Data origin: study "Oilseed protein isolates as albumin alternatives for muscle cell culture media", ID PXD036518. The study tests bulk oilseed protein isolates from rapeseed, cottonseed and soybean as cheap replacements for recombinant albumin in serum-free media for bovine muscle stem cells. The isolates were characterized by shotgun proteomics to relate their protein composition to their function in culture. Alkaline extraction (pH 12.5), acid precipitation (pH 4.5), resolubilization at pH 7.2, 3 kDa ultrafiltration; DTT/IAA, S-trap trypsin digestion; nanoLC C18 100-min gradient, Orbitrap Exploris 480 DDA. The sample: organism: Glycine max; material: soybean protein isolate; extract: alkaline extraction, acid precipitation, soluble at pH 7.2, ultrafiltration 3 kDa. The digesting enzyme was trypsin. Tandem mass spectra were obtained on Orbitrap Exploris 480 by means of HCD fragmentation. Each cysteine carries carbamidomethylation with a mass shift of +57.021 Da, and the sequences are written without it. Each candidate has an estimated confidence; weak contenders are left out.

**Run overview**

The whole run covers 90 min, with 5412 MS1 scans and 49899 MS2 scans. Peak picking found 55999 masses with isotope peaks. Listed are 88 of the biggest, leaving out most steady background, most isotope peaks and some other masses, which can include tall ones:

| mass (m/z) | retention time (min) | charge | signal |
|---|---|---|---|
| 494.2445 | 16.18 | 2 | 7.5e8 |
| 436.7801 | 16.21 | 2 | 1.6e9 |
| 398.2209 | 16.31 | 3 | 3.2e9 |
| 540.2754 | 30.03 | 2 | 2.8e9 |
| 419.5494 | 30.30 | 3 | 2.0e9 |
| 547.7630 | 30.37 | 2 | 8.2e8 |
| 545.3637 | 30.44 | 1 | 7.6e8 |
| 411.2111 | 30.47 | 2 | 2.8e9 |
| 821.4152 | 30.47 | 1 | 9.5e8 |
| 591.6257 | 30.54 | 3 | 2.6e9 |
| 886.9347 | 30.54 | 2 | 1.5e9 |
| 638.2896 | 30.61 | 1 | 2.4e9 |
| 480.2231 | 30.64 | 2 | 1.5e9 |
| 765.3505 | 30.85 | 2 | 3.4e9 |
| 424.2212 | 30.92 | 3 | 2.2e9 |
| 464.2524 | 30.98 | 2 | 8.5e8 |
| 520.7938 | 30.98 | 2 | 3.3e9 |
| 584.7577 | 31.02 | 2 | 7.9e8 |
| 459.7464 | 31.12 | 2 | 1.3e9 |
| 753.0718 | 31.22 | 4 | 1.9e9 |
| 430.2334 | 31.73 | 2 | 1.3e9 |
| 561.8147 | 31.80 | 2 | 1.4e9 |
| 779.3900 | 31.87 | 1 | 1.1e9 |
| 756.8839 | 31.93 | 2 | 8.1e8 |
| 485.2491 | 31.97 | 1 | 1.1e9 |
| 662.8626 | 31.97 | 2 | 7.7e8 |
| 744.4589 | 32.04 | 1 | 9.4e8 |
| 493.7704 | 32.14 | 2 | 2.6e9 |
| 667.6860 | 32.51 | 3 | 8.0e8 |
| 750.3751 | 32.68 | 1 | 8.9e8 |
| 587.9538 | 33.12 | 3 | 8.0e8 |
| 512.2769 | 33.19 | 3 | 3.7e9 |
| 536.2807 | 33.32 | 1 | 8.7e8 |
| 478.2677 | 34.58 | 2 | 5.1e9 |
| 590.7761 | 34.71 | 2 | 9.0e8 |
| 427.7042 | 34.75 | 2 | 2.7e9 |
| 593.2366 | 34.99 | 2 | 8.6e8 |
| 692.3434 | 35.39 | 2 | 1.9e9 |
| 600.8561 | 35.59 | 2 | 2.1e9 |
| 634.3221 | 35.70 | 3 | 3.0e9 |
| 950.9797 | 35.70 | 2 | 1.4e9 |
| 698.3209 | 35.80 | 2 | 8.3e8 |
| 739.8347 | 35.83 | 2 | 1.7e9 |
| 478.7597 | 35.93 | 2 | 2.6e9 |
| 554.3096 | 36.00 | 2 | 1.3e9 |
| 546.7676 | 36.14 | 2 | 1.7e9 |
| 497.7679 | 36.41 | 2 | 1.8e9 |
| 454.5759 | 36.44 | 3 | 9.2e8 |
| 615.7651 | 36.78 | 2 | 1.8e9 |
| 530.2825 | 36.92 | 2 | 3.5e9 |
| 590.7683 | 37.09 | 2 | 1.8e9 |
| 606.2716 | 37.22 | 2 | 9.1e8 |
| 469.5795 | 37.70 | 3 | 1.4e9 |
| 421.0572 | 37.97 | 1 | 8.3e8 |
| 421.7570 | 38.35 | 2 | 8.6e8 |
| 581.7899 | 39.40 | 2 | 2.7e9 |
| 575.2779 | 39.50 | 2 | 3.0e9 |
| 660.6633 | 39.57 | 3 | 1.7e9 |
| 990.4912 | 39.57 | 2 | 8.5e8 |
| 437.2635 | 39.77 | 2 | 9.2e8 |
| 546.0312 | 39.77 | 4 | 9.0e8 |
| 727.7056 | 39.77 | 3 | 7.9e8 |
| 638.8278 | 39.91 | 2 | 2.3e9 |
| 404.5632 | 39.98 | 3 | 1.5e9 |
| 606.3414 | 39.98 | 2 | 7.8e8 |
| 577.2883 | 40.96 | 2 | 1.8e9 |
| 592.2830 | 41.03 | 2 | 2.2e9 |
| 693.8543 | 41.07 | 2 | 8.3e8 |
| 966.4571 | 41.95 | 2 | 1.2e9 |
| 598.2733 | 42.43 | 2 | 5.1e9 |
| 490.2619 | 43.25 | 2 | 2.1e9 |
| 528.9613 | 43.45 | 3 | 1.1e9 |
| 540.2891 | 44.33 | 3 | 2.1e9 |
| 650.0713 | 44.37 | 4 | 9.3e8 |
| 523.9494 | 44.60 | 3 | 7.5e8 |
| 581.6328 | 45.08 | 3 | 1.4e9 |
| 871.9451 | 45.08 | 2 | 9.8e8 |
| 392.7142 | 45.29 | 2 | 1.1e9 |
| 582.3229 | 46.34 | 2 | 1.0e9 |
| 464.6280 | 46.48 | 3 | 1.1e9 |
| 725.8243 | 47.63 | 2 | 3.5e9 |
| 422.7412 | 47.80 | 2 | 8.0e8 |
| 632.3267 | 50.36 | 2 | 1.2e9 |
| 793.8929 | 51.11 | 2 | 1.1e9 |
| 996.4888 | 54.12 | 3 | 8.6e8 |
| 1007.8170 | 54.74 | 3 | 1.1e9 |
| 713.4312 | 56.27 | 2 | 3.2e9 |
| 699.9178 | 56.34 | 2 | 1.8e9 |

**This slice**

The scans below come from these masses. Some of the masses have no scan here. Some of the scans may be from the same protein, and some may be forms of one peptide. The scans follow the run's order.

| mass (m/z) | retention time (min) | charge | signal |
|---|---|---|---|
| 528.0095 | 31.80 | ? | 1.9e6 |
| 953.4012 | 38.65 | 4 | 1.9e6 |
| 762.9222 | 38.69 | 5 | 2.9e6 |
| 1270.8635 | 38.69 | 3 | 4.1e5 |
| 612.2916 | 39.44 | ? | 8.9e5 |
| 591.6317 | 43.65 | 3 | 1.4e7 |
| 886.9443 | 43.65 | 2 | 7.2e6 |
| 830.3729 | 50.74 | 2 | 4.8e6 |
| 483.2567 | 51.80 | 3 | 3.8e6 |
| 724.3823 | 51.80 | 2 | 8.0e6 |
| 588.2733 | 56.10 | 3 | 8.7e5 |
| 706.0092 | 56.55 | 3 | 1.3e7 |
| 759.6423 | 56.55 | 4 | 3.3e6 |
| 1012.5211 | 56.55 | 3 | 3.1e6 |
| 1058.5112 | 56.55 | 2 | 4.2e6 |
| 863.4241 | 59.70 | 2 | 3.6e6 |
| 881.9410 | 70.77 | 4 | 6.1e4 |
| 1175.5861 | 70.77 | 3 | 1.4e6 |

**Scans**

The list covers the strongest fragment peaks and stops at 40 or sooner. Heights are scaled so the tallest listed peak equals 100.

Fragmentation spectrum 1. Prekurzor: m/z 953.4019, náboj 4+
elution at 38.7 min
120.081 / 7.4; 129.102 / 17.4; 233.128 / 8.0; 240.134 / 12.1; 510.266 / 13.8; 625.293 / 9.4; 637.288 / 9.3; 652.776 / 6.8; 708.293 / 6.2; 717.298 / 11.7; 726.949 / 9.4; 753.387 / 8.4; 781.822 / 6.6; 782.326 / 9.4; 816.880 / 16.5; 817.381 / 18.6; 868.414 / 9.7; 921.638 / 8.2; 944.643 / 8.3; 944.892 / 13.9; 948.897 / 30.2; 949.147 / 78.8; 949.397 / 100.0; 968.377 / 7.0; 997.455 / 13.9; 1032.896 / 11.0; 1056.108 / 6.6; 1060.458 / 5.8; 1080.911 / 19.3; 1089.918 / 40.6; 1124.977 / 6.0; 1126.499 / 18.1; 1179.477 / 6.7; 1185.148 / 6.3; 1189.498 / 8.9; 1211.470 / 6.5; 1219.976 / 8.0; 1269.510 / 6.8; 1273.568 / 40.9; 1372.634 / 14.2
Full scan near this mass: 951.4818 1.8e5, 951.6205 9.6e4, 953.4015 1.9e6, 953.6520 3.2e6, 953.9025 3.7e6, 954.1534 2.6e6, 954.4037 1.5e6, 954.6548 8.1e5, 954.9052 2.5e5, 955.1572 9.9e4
Rank 1: EKEEEHQEQHEEEEDENPYVFEEDKDFSTR, probability 98%
Source protein: a variant or close relative of Sucrose-binding protein (SBP, Q04672)
Assignments: 949.397: parent-NH3^4+ isotope, 949.147: parent-NH3^4+, 1273.568: y10, 1089.918: b17^2+, 948.897: parent-H2O^4+, 1080.911: b17-H2O^2+, 817.381: y13^2+ isotope, 1126.499: y9, 816.880: y13^2+, 1372.634: y11, 997.455: y8, 510.266: y4, 240.134: b2-H2O, 717.298: b11^2+, 1032.896: b16^2+, 868.414: y7, 625.293: y5, 782.326: b6, 726.949: b17^3+, 637.288: y10^2+, 1189.498: y19^2+, 753.387: y6, 1219.976: b19^2+, 120.081: immonium F, 968.377: b15^2+, 652.776: b10^2+, 1269.510: b20^2+, 781.822: b12^2+, 1056.108: y25^3+, 1211.470: b19-NH3^2+, 1185.148: y28^3+, 708.293: b11-H2O^2+, 1124.977: y18^2+, 1060.458: y17^2+

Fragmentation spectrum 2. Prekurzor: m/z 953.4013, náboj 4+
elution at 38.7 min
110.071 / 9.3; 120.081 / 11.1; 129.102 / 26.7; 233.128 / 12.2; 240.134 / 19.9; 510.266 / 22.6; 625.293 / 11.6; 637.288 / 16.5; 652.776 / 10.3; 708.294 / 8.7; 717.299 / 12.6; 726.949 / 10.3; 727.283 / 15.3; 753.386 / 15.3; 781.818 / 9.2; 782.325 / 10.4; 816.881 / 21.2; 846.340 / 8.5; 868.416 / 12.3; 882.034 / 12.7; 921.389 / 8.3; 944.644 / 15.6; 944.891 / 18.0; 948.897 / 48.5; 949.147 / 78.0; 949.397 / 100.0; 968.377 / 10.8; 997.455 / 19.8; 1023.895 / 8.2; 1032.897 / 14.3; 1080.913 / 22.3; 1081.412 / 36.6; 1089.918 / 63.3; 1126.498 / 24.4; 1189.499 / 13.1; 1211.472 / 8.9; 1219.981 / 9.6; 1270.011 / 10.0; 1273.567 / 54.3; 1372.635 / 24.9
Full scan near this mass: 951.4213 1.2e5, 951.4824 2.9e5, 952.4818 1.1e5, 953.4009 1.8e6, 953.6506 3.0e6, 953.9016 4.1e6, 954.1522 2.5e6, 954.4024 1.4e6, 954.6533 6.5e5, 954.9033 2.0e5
Same precursor as scan 1 and at about the same time. Shared peaks include that scan's y7, y8, y9, y10, y10^2+, y11, y13^2+ and y19^2+.
Rank 1: EKEEEHQEQHEEEEDENPYVFEEDKDFSTR, probability 98%
Source protein: a variant or close relative of Sucrose-binding protein (SBP, Q04672)
Assignments: 949.397: parent-NH3^4+ isotope, 949.147: parent-NH3^4+, 1089.918: b17^2+, 1273.567: y10, 948.897: parent-H2O^4+, 1081.412: b17-NH3^2+, 1372.635: y11, 1126.498: y9, 510.266: y4, 1080.913: b17-H2O^2+, 816.881: y13^2+, 240.134: b2-H2O, 997.455: y8, 637.288: y10^2+, 753.386: y6, 727.283: b17^3+ isotope, 1032.897: b16^2+, 1189.499: y19^2+, 882.034: y21^3+, 717.299: b11^2+, 868.416: y7, 625.293: y5, 120.081: immonium F, 968.377: b15^2+, 782.325: b6, 652.776: b10^2+, 726.949: b17^3+, 1219.981: b19^2+, 110.071: immonium H, 781.818: b12^2+, 1211.472: b19-NH3^2+, 708.294: b11-H2O^2+, 846.340: b13^2+, 1023.895: b16-H2O^2+

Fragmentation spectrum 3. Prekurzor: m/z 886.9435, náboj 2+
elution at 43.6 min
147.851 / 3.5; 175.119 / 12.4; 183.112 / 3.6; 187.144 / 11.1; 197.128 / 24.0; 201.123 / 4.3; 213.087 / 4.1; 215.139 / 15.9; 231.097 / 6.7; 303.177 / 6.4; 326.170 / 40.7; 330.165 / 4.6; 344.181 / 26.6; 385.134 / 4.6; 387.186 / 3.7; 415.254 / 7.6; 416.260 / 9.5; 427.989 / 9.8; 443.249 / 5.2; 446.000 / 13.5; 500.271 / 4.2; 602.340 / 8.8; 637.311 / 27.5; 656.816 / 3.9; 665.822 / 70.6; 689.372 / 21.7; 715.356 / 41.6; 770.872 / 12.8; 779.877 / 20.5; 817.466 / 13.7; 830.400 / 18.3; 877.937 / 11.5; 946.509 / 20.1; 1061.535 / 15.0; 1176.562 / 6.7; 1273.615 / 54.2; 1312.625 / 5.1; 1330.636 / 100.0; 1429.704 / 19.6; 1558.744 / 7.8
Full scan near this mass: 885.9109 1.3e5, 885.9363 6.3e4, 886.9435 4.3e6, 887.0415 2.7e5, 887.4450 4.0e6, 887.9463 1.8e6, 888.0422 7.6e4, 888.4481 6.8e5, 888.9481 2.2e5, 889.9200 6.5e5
Rank 1: LTEVGPDDEKSWLQR, probability 99%
Source protein: a variant or close relative of Sucrose-binding protein (SBP, Q04672)
Assignments: 1330.636: y11, 665.822: y11^2+, 1273.615: y10, 715.356: y12^2+, 326.170: b3-H2O, 637.311: y10^2+, 344.181: b3, 197.128: b2-H2O, 689.372: y5, 779.877: y13^2+, 946.509: y7, 1429.704: y12, 830.400: y14^2+, 215.139: b2, 1061.535: y8, 817.466: y6, 770.872: y13-H2O^2+, 175.119: y1, 877.937: parent-H2O^2+, 187.144: a2, 416.260: y3, 602.340: y4, 1558.744: y13, 415.254: a4, 1176.562: y9, 231.097: internal TE, 303.177: y2, 443.249: b4, 1312.625: y11-H2O, 385.134: internal GPDD, 330.165: internal TEV, 500.271: b5, 213.087: internal PD, 656.816: y11-H2O^2+, 387.186: internal TEVG

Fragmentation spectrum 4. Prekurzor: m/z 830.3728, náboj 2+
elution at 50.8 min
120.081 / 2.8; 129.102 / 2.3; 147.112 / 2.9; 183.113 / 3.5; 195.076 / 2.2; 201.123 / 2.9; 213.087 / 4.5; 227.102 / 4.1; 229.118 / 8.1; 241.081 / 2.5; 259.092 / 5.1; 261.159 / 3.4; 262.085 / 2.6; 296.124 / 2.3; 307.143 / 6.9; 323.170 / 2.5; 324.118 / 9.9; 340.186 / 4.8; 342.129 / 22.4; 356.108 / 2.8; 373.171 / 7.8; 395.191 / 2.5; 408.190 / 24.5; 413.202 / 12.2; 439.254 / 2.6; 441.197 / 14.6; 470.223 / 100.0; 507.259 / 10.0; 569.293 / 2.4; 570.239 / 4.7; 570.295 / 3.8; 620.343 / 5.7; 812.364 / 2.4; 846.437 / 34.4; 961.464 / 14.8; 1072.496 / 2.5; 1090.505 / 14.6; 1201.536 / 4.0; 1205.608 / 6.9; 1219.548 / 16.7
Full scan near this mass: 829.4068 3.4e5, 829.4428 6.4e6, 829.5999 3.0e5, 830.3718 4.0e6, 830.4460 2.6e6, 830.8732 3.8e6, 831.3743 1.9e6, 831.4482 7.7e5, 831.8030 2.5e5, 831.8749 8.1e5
Rank 1: ET(-h2o)EVEEDPELVTCK, probability 55% / E(-h2o)TEVEEDPELVTCK, probability 30%
Source protein: a variant or close relative of Sucrose-binding protein (SBP, Q04672)
Assignments under the best match: 846.437: y7, 408.190: y3, 342.129: b3, 1219.548: y10, 961.464: y8, 1090.505: y9, 441.197: b4, 413.202: a4, 507.259: y4, 324.118: b3-H2O, 229.118: internal EV, 307.143: y2, 620.343: y5, 259.092: internal EE, 340.186: internal PEL, 570.239: b5, 213.087: b2, 227.102: internal PE, 1201.536: y10-H2O, 183.113: internal VT-H2O, 147.112: y1, 201.123: internal VT, 262.085: internal TC, 439.254: internal PELV, 1072.496: y9-H2O, 241.081: internal EE-H2O, 129.102: y1-H2O, 195.076: b2-H2O

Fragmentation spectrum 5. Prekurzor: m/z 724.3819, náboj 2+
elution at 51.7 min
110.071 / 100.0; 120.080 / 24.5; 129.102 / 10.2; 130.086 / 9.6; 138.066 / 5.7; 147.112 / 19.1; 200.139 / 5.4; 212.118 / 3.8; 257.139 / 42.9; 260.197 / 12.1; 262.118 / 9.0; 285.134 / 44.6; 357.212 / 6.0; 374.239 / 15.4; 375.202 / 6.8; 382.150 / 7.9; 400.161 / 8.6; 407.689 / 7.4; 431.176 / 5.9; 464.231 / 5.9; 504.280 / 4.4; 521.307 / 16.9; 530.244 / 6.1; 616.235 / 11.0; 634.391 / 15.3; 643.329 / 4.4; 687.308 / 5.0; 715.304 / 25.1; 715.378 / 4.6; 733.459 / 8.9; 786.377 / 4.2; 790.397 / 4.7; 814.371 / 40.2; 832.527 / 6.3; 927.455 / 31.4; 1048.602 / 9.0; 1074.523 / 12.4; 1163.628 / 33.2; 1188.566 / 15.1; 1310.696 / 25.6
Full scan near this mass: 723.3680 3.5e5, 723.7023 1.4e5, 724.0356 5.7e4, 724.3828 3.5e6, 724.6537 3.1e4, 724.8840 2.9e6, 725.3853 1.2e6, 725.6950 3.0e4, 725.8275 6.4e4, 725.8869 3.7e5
Rank 1: HFDSEVVLFNIK, probability 99%
Source protein: a variant or close relative of Sucrose-binding protein (SBP, Q04672)
Assignments: 110.071: immonium H, 285.134: b2, 257.139: a2, 814.371: b7, 1163.628: y10, 927.455: b8, 1310.696: y11, 715.304: b6, 120.080: immonium F, 147.112: y1, 521.307: y4, 374.239: y3, 634.391: y5, 1188.566: b10, 1074.523: b9, 260.197: y2, 616.235: b5, 129.102: y1-H2O, 130.086: y1-NH3, 1048.602: y9, 262.118: internal FN, 733.459: y6, 400.161: b3, 382.150: b3-H2O, 407.689: b7^2+, 375.202: internal LFN, 832.527: y7, 357.212: y3-NH3, 464.231: b8^2+, 431.176: internal DSEV, 687.308: a6, 715.378: parent-H2O^2+, 504.280: y4-NH3, 786.377: a7

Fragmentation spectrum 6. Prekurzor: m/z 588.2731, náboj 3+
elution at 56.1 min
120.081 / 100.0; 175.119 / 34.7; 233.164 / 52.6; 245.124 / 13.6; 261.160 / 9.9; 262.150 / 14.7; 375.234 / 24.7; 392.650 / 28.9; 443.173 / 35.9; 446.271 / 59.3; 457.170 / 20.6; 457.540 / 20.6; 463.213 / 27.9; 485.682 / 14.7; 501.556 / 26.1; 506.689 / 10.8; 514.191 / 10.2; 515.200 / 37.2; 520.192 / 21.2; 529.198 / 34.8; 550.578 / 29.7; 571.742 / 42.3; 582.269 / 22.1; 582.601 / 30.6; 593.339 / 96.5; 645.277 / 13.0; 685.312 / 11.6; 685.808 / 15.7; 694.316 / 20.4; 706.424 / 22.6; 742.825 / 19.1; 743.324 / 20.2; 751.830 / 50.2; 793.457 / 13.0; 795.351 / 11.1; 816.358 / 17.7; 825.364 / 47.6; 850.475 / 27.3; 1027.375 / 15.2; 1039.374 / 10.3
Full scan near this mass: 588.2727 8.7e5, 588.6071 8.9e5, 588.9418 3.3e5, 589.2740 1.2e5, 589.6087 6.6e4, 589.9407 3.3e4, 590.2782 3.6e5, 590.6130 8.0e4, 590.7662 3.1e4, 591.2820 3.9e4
Rank 1: LFDQQNEGSIFAISR with a calcium ion in place of two protons (+37.947 Da) (unlocalised), probability 90%
Source protein: a variant or close relative of Sucrose-binding protein (SBP, Q04672)
Assignments: 120.081: immonium F, 593.339: y5, 446.271: y4, 233.164: a2, 751.830: y13^2+, 825.364: y14^2+, 175.119: y1, 582.601: parent-NH3^3+, 550.578: y14^3+, 463.213: y12^3+, 850.475: y8, 501.556: y13^3+, 375.234: y3, 706.424: y6, 582.269: parent-H2O^3+, 694.316: y12^2+, 743.324: y13-NH3^2+, 742.825: y13-H2O^2+, 816.358: y14-H2O^2+, 685.808: y12-NH3^2+, 262.150: y2, 245.124: y2-NH3, 793.457: y7, 685.312: y12-H2O^2+, 1039.374: b9-H2O, 261.160: b2

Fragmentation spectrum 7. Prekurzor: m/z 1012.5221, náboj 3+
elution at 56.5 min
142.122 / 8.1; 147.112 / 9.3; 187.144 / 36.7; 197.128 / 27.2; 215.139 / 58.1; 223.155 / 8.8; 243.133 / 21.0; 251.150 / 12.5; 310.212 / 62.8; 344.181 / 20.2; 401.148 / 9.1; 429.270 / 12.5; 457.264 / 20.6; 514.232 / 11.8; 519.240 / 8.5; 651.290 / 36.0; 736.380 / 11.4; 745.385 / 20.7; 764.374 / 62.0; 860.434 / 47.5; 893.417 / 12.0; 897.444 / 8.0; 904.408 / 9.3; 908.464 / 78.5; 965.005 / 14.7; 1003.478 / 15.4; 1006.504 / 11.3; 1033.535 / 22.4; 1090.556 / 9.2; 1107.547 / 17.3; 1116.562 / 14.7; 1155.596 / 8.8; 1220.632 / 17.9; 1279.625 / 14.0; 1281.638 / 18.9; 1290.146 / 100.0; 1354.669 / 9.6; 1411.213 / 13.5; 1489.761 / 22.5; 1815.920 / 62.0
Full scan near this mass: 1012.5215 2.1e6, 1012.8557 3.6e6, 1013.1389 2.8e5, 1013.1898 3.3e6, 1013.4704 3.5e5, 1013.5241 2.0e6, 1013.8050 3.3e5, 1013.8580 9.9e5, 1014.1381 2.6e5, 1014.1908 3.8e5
Rank 1: ITLEPGDMIHIPAGTPLYIVNRDENEK, probability 99%
Source protein: a variant or close relative of Sucrose-binding protein (SBP, Q04672)
Assignments: 1290.146: y23^2+, 908.464: y16^2+, 310.212: b3-H2O, 1815.920: y16, 215.139: b2, 187.144: a2, 651.290: internal PGDMIH, 197.128: b2-H2O, 1489.761: y12, 1033.535: y18^2+, 243.133: internal LE, 745.385: y12^2+, 457.264: b4, 344.181: internal TLE, 1281.638: y23-NH3^2+, 1220.632: b11, 1107.547: b10, 1003.478: y8, 965.005: y17^2+, 1116.562: y9, 1279.625: y10, 1411.213: y25^2+, 429.270: a4, 251.150: internal IH, 514.232: internal PGDMI, 736.380: y12-H2O^2+, 1354.669: y24^2+, 147.112: y1, 904.408: y7, 401.148: internal PGDM, 223.155: internal IH-CO, 1155.596: y20^2+, 519.240: y4

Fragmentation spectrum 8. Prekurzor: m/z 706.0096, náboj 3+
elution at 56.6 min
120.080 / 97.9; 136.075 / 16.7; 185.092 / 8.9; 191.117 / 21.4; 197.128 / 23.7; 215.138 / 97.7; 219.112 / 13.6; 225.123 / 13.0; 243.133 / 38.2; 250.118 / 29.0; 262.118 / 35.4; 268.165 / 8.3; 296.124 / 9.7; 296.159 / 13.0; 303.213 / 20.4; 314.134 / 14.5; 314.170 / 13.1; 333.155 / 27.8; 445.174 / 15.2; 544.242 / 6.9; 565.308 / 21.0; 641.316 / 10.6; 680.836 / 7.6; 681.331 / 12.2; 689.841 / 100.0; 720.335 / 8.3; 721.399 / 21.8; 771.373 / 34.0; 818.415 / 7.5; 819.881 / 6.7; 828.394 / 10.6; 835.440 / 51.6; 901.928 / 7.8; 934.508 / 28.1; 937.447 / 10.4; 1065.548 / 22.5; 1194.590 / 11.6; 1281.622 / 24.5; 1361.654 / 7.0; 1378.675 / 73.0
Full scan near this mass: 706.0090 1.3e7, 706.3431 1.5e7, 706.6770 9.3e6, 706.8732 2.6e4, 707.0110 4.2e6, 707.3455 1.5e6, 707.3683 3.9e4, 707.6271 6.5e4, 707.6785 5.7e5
Rank 1: ELAFNYPSEMVNGVFDRK, probability 99%
Source protein: a variant or close relative of Sucrose-binding protein (SBP, Q04672)
Assignments: 689.841: y12^2+, 120.080: immonium F, 215.138: a2, 1378.675: y12, 835.440: y7, 243.133: b2, 262.118: internal FN, 771.373: y13^2+, 934.508: y8, 333.155: internal AFN, 1281.622: y11, 1065.548: y9, 721.399: y6, 191.117: internal AF-CO, 565.308: y4, 303.213: y2, 136.075: immonium Y, 445.174: internal PSEM, 314.134: internal PSE, 219.112: internal AF, 314.170: b3, 225.123: b2-H2O, 296.159: b3-H2O, 681.331: y12-NH3^2+, 1194.590: y10, 828.394: y14^2+, 641.316: y11^2+, 937.447: y16^2+, 296.124: internal PSE-H2O, 185.092: internal PS, 720.335: b6-H2O, 901.928: y15^2+, 680.836: y12-H2O^2+, 818.415: y7-NH3, 1361.654: y12-NH3, 544.242: internal PSEMV, 819.881: y14-NH3^2+

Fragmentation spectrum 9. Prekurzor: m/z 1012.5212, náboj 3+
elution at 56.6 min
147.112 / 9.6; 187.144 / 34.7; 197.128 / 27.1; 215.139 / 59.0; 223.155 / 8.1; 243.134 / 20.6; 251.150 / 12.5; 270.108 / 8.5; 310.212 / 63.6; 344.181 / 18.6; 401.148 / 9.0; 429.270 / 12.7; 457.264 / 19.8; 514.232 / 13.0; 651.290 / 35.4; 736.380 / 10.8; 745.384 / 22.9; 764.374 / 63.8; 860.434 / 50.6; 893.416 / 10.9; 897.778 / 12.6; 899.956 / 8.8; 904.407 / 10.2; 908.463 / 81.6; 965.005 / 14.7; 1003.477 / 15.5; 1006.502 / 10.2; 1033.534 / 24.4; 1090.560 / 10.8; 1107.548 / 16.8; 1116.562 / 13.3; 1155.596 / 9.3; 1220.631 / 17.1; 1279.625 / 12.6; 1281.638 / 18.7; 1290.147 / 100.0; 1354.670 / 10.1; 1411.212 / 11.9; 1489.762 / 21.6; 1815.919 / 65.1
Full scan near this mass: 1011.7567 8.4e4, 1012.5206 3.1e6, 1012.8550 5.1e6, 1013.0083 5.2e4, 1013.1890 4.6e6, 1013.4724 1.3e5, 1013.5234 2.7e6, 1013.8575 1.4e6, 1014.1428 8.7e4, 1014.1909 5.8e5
Same precursor as scan 7 and at about the same time. Recurring here: scan 7's y16, y16^2+, y17^2+, y18^2+, y20^2+, y23^2+, y24^2+ and y25^2+.
Rank 1: ITLEPGDMIHIPAGTPLYIVNRDENEK, probability 99%
Source protein: a variant or close relative of Sucrose-binding protein (SBP, Q04672)
Assignments: 1290.147: y23^2+, 908.463: y16^2+, 1815.919: y16, 310.212: b3-H2O, 215.139: b2, 651.290: internal PGDMIH, 187.144: a2, 197.128: b2-H2O, 1033.534: y18^2+, 745.384: y12^2+, 1489.762: y12, 243.134: internal LE, 457.264: b4, 1281.638: y23-NH3^2+, 344.181: internal TLE, 1220.631: b11, 1107.548: b10, 1003.477: y8, 965.005: y17^2+, 1116.562: y9, 514.232: internal PGDMI, 429.270: a4, 1279.625: y10, 251.150: internal IH, 1411.212: y25^2+, 736.380: y12-H2O^2+, 904.407: y7, 1354.670: y24^2+, 147.112: y1, 1155.596: y20^2+, 401.148: internal PGDM, 899.956: y16-NH3^2+, 270.108: internal PGD, 223.155: internal IH-CO

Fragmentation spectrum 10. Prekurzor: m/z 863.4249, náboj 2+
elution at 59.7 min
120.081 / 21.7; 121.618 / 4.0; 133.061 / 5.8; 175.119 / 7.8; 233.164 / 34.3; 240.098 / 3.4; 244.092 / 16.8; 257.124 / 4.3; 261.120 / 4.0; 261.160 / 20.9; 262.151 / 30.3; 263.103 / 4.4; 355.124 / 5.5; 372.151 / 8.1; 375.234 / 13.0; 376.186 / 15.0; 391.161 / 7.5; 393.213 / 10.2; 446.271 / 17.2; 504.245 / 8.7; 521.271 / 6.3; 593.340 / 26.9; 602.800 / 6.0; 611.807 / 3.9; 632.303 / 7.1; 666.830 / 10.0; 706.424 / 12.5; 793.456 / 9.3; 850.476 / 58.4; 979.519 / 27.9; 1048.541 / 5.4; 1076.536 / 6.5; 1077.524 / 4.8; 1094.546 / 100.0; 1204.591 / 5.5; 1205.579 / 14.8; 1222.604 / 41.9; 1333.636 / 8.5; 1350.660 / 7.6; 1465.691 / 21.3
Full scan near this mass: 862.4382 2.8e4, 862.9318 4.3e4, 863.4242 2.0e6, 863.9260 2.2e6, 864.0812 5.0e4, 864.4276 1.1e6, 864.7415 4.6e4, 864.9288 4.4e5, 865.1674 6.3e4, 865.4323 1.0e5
Against scan 6, this peptide measures about 36.96 Da lighter. Recurring here: that scan's y1, y2, y3, y4, y5, y6, y7 and y8.
Rank 1: LFDQQN(deam)EGSIFAISR, probability 99%
Source protein: a variant or close relative of Sucrose-binding protein (SBP, Q04672)
Assignments: 1094.546: y10, 850.476: y8, 1222.604: y11, 233.164: a2, 262.151: y2, 979.519: y9, 593.340: y5, 120.081: immonium F, 1465.691: y13, 261.160: b2, 446.271: y4, 244.092: internal DQ, 376.186: b3, 1205.579: y11-NH3, 375.234: y3, 706.424: y6, 666.830: y12-H2O^2+, 793.456: y7, 504.245: b4, 1333.636: y12-NH3, 372.151: internal DQQ, 175.119: y1, 1350.660: y12, 391.161: internal FDQ, 632.303: b5, 1076.536: y10-H2O, 602.800: y11-H2O^2+, 1204.591: y11-H2O, 1077.524: y10-NH3, 263.103: internal FD, 257.124: internal QQ, 611.807: y11^2+

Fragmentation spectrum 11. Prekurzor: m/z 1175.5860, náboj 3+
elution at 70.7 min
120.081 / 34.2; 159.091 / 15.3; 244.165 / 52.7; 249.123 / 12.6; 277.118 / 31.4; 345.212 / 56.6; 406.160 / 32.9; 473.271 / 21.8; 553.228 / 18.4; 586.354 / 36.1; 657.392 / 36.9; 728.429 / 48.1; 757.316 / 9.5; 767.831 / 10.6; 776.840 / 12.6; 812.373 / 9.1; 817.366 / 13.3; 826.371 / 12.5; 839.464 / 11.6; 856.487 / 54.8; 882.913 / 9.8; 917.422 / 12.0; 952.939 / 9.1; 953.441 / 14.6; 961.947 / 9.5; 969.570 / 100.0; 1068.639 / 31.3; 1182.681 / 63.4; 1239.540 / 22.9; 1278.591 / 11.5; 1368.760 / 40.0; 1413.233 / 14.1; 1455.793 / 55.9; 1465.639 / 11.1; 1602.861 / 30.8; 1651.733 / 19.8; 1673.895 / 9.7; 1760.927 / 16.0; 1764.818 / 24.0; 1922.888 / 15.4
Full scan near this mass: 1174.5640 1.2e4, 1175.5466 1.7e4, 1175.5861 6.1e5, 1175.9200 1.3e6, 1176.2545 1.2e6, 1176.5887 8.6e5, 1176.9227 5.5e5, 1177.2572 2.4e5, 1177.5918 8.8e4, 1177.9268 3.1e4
Rank 1: FEEFFGPGGRDPESVLSAFSWNVLQAALQTPK, probability 99%
Source protein: a variant or close relative of Sucrose-binding protein (SBP, Q04672)
Assignments: 969.570: y9, 1182.681: y11, 345.212: y3, 1455.793: y13, 856.487: y8, 244.165: y2, 728.429: y7, 1368.760: y12, 657.392: y6, 586.354: y5, 120.081: immonium F, 406.160: b3, 277.118: b2, 1068.639: y10, 1602.861: y14, 1764.818: b16, 1239.540: b11, 473.271: y4, 1651.733: b15, 553.228: b4, 1760.927: y16, 1922.888: b18, 159.091: immonium W, 953.441: b18-NH3^2+, 1413.233: y27^2+, 817.366: b15-H2O^2+, 776.840: b14^2+, 249.123: a2, 826.371: b15^2+, 917.422: b17-H2O^2+, 839.464: y8-NH3, 1278.591: b23^2+, 1465.639: b13, 767.831: b14-H2O^2+, 882.913: b16^2+, 1673.895: y15, 757.316: b6, 961.947: b18^2+, 952.939: b18-H2O^2+

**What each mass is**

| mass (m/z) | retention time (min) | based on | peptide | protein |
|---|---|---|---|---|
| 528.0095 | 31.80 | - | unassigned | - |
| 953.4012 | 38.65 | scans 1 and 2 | EKEEEHQEQHEEEEDENPYVFEEDKDFSTR | a variant or close relative of SBP |
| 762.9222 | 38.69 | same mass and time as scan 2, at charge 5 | EKEEEHQEQHEEEEDENPYVFEEDKDFSTR | a variant or close relative of SBP |
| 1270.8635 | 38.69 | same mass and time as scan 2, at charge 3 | EKEEEHQEQHEEEEDENPYVFEEDKDFSTR | a variant or close relative of SBP |
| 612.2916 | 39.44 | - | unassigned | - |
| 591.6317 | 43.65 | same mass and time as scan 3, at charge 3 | LTEVGPDDEKSWLQR | a variant or close relative of SBP |
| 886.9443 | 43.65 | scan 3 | LTEVGPDDEKSWLQR | a variant or close relative of SBP |
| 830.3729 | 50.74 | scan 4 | ET(-h2o)EVEEDPELVTCK (site uncertain) | a variant or close relative of SBP |
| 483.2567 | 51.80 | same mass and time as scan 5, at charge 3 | HFDSEVVLFNIK | a variant or close relative of SBP |
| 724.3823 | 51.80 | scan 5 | HFDSEVVLFNIK | a variant or close relative of SBP |
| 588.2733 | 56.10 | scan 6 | LFDQQNEGSIFAISR plus a calcium ion in place of two protons (+37.947 Da), site not determined | a variant or close relative of SBP |
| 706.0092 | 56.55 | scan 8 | ELAFNYPSEMVNGVFDRK | a variant or close relative of SBP |
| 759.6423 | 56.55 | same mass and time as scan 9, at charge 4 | ITLEPGDMIHIPAGTPLYIVNRDENEK | a variant or close relative of SBP |
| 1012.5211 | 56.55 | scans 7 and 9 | ITLEPGDMIHIPAGTPLYIVNRDENEK | a variant or close relative of SBP |
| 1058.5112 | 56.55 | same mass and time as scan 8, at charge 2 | ELAFNYPSEMVNGVFDRK | a variant or close relative of SBP |
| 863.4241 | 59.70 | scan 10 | LFDQQN(deam)EGSIFAISR | a variant or close relative of SBP |
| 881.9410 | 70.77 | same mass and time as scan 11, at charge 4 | FEEFFGPGGRDPESVLSAFSWNVLQAALQTPK | a variant or close relative of SBP |
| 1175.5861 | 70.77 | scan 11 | FEEFFGPGGRDPESVLSAFSWNVLQAALQTPK | a variant or close relative of SBP |

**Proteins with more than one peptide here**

- Scans 1, 2, 3, 4, 5, 6, 7, 8, 9, 10 and 11: 8 peptides of Sucrose-binding protein (SBP, Q04672) or of its close relatives.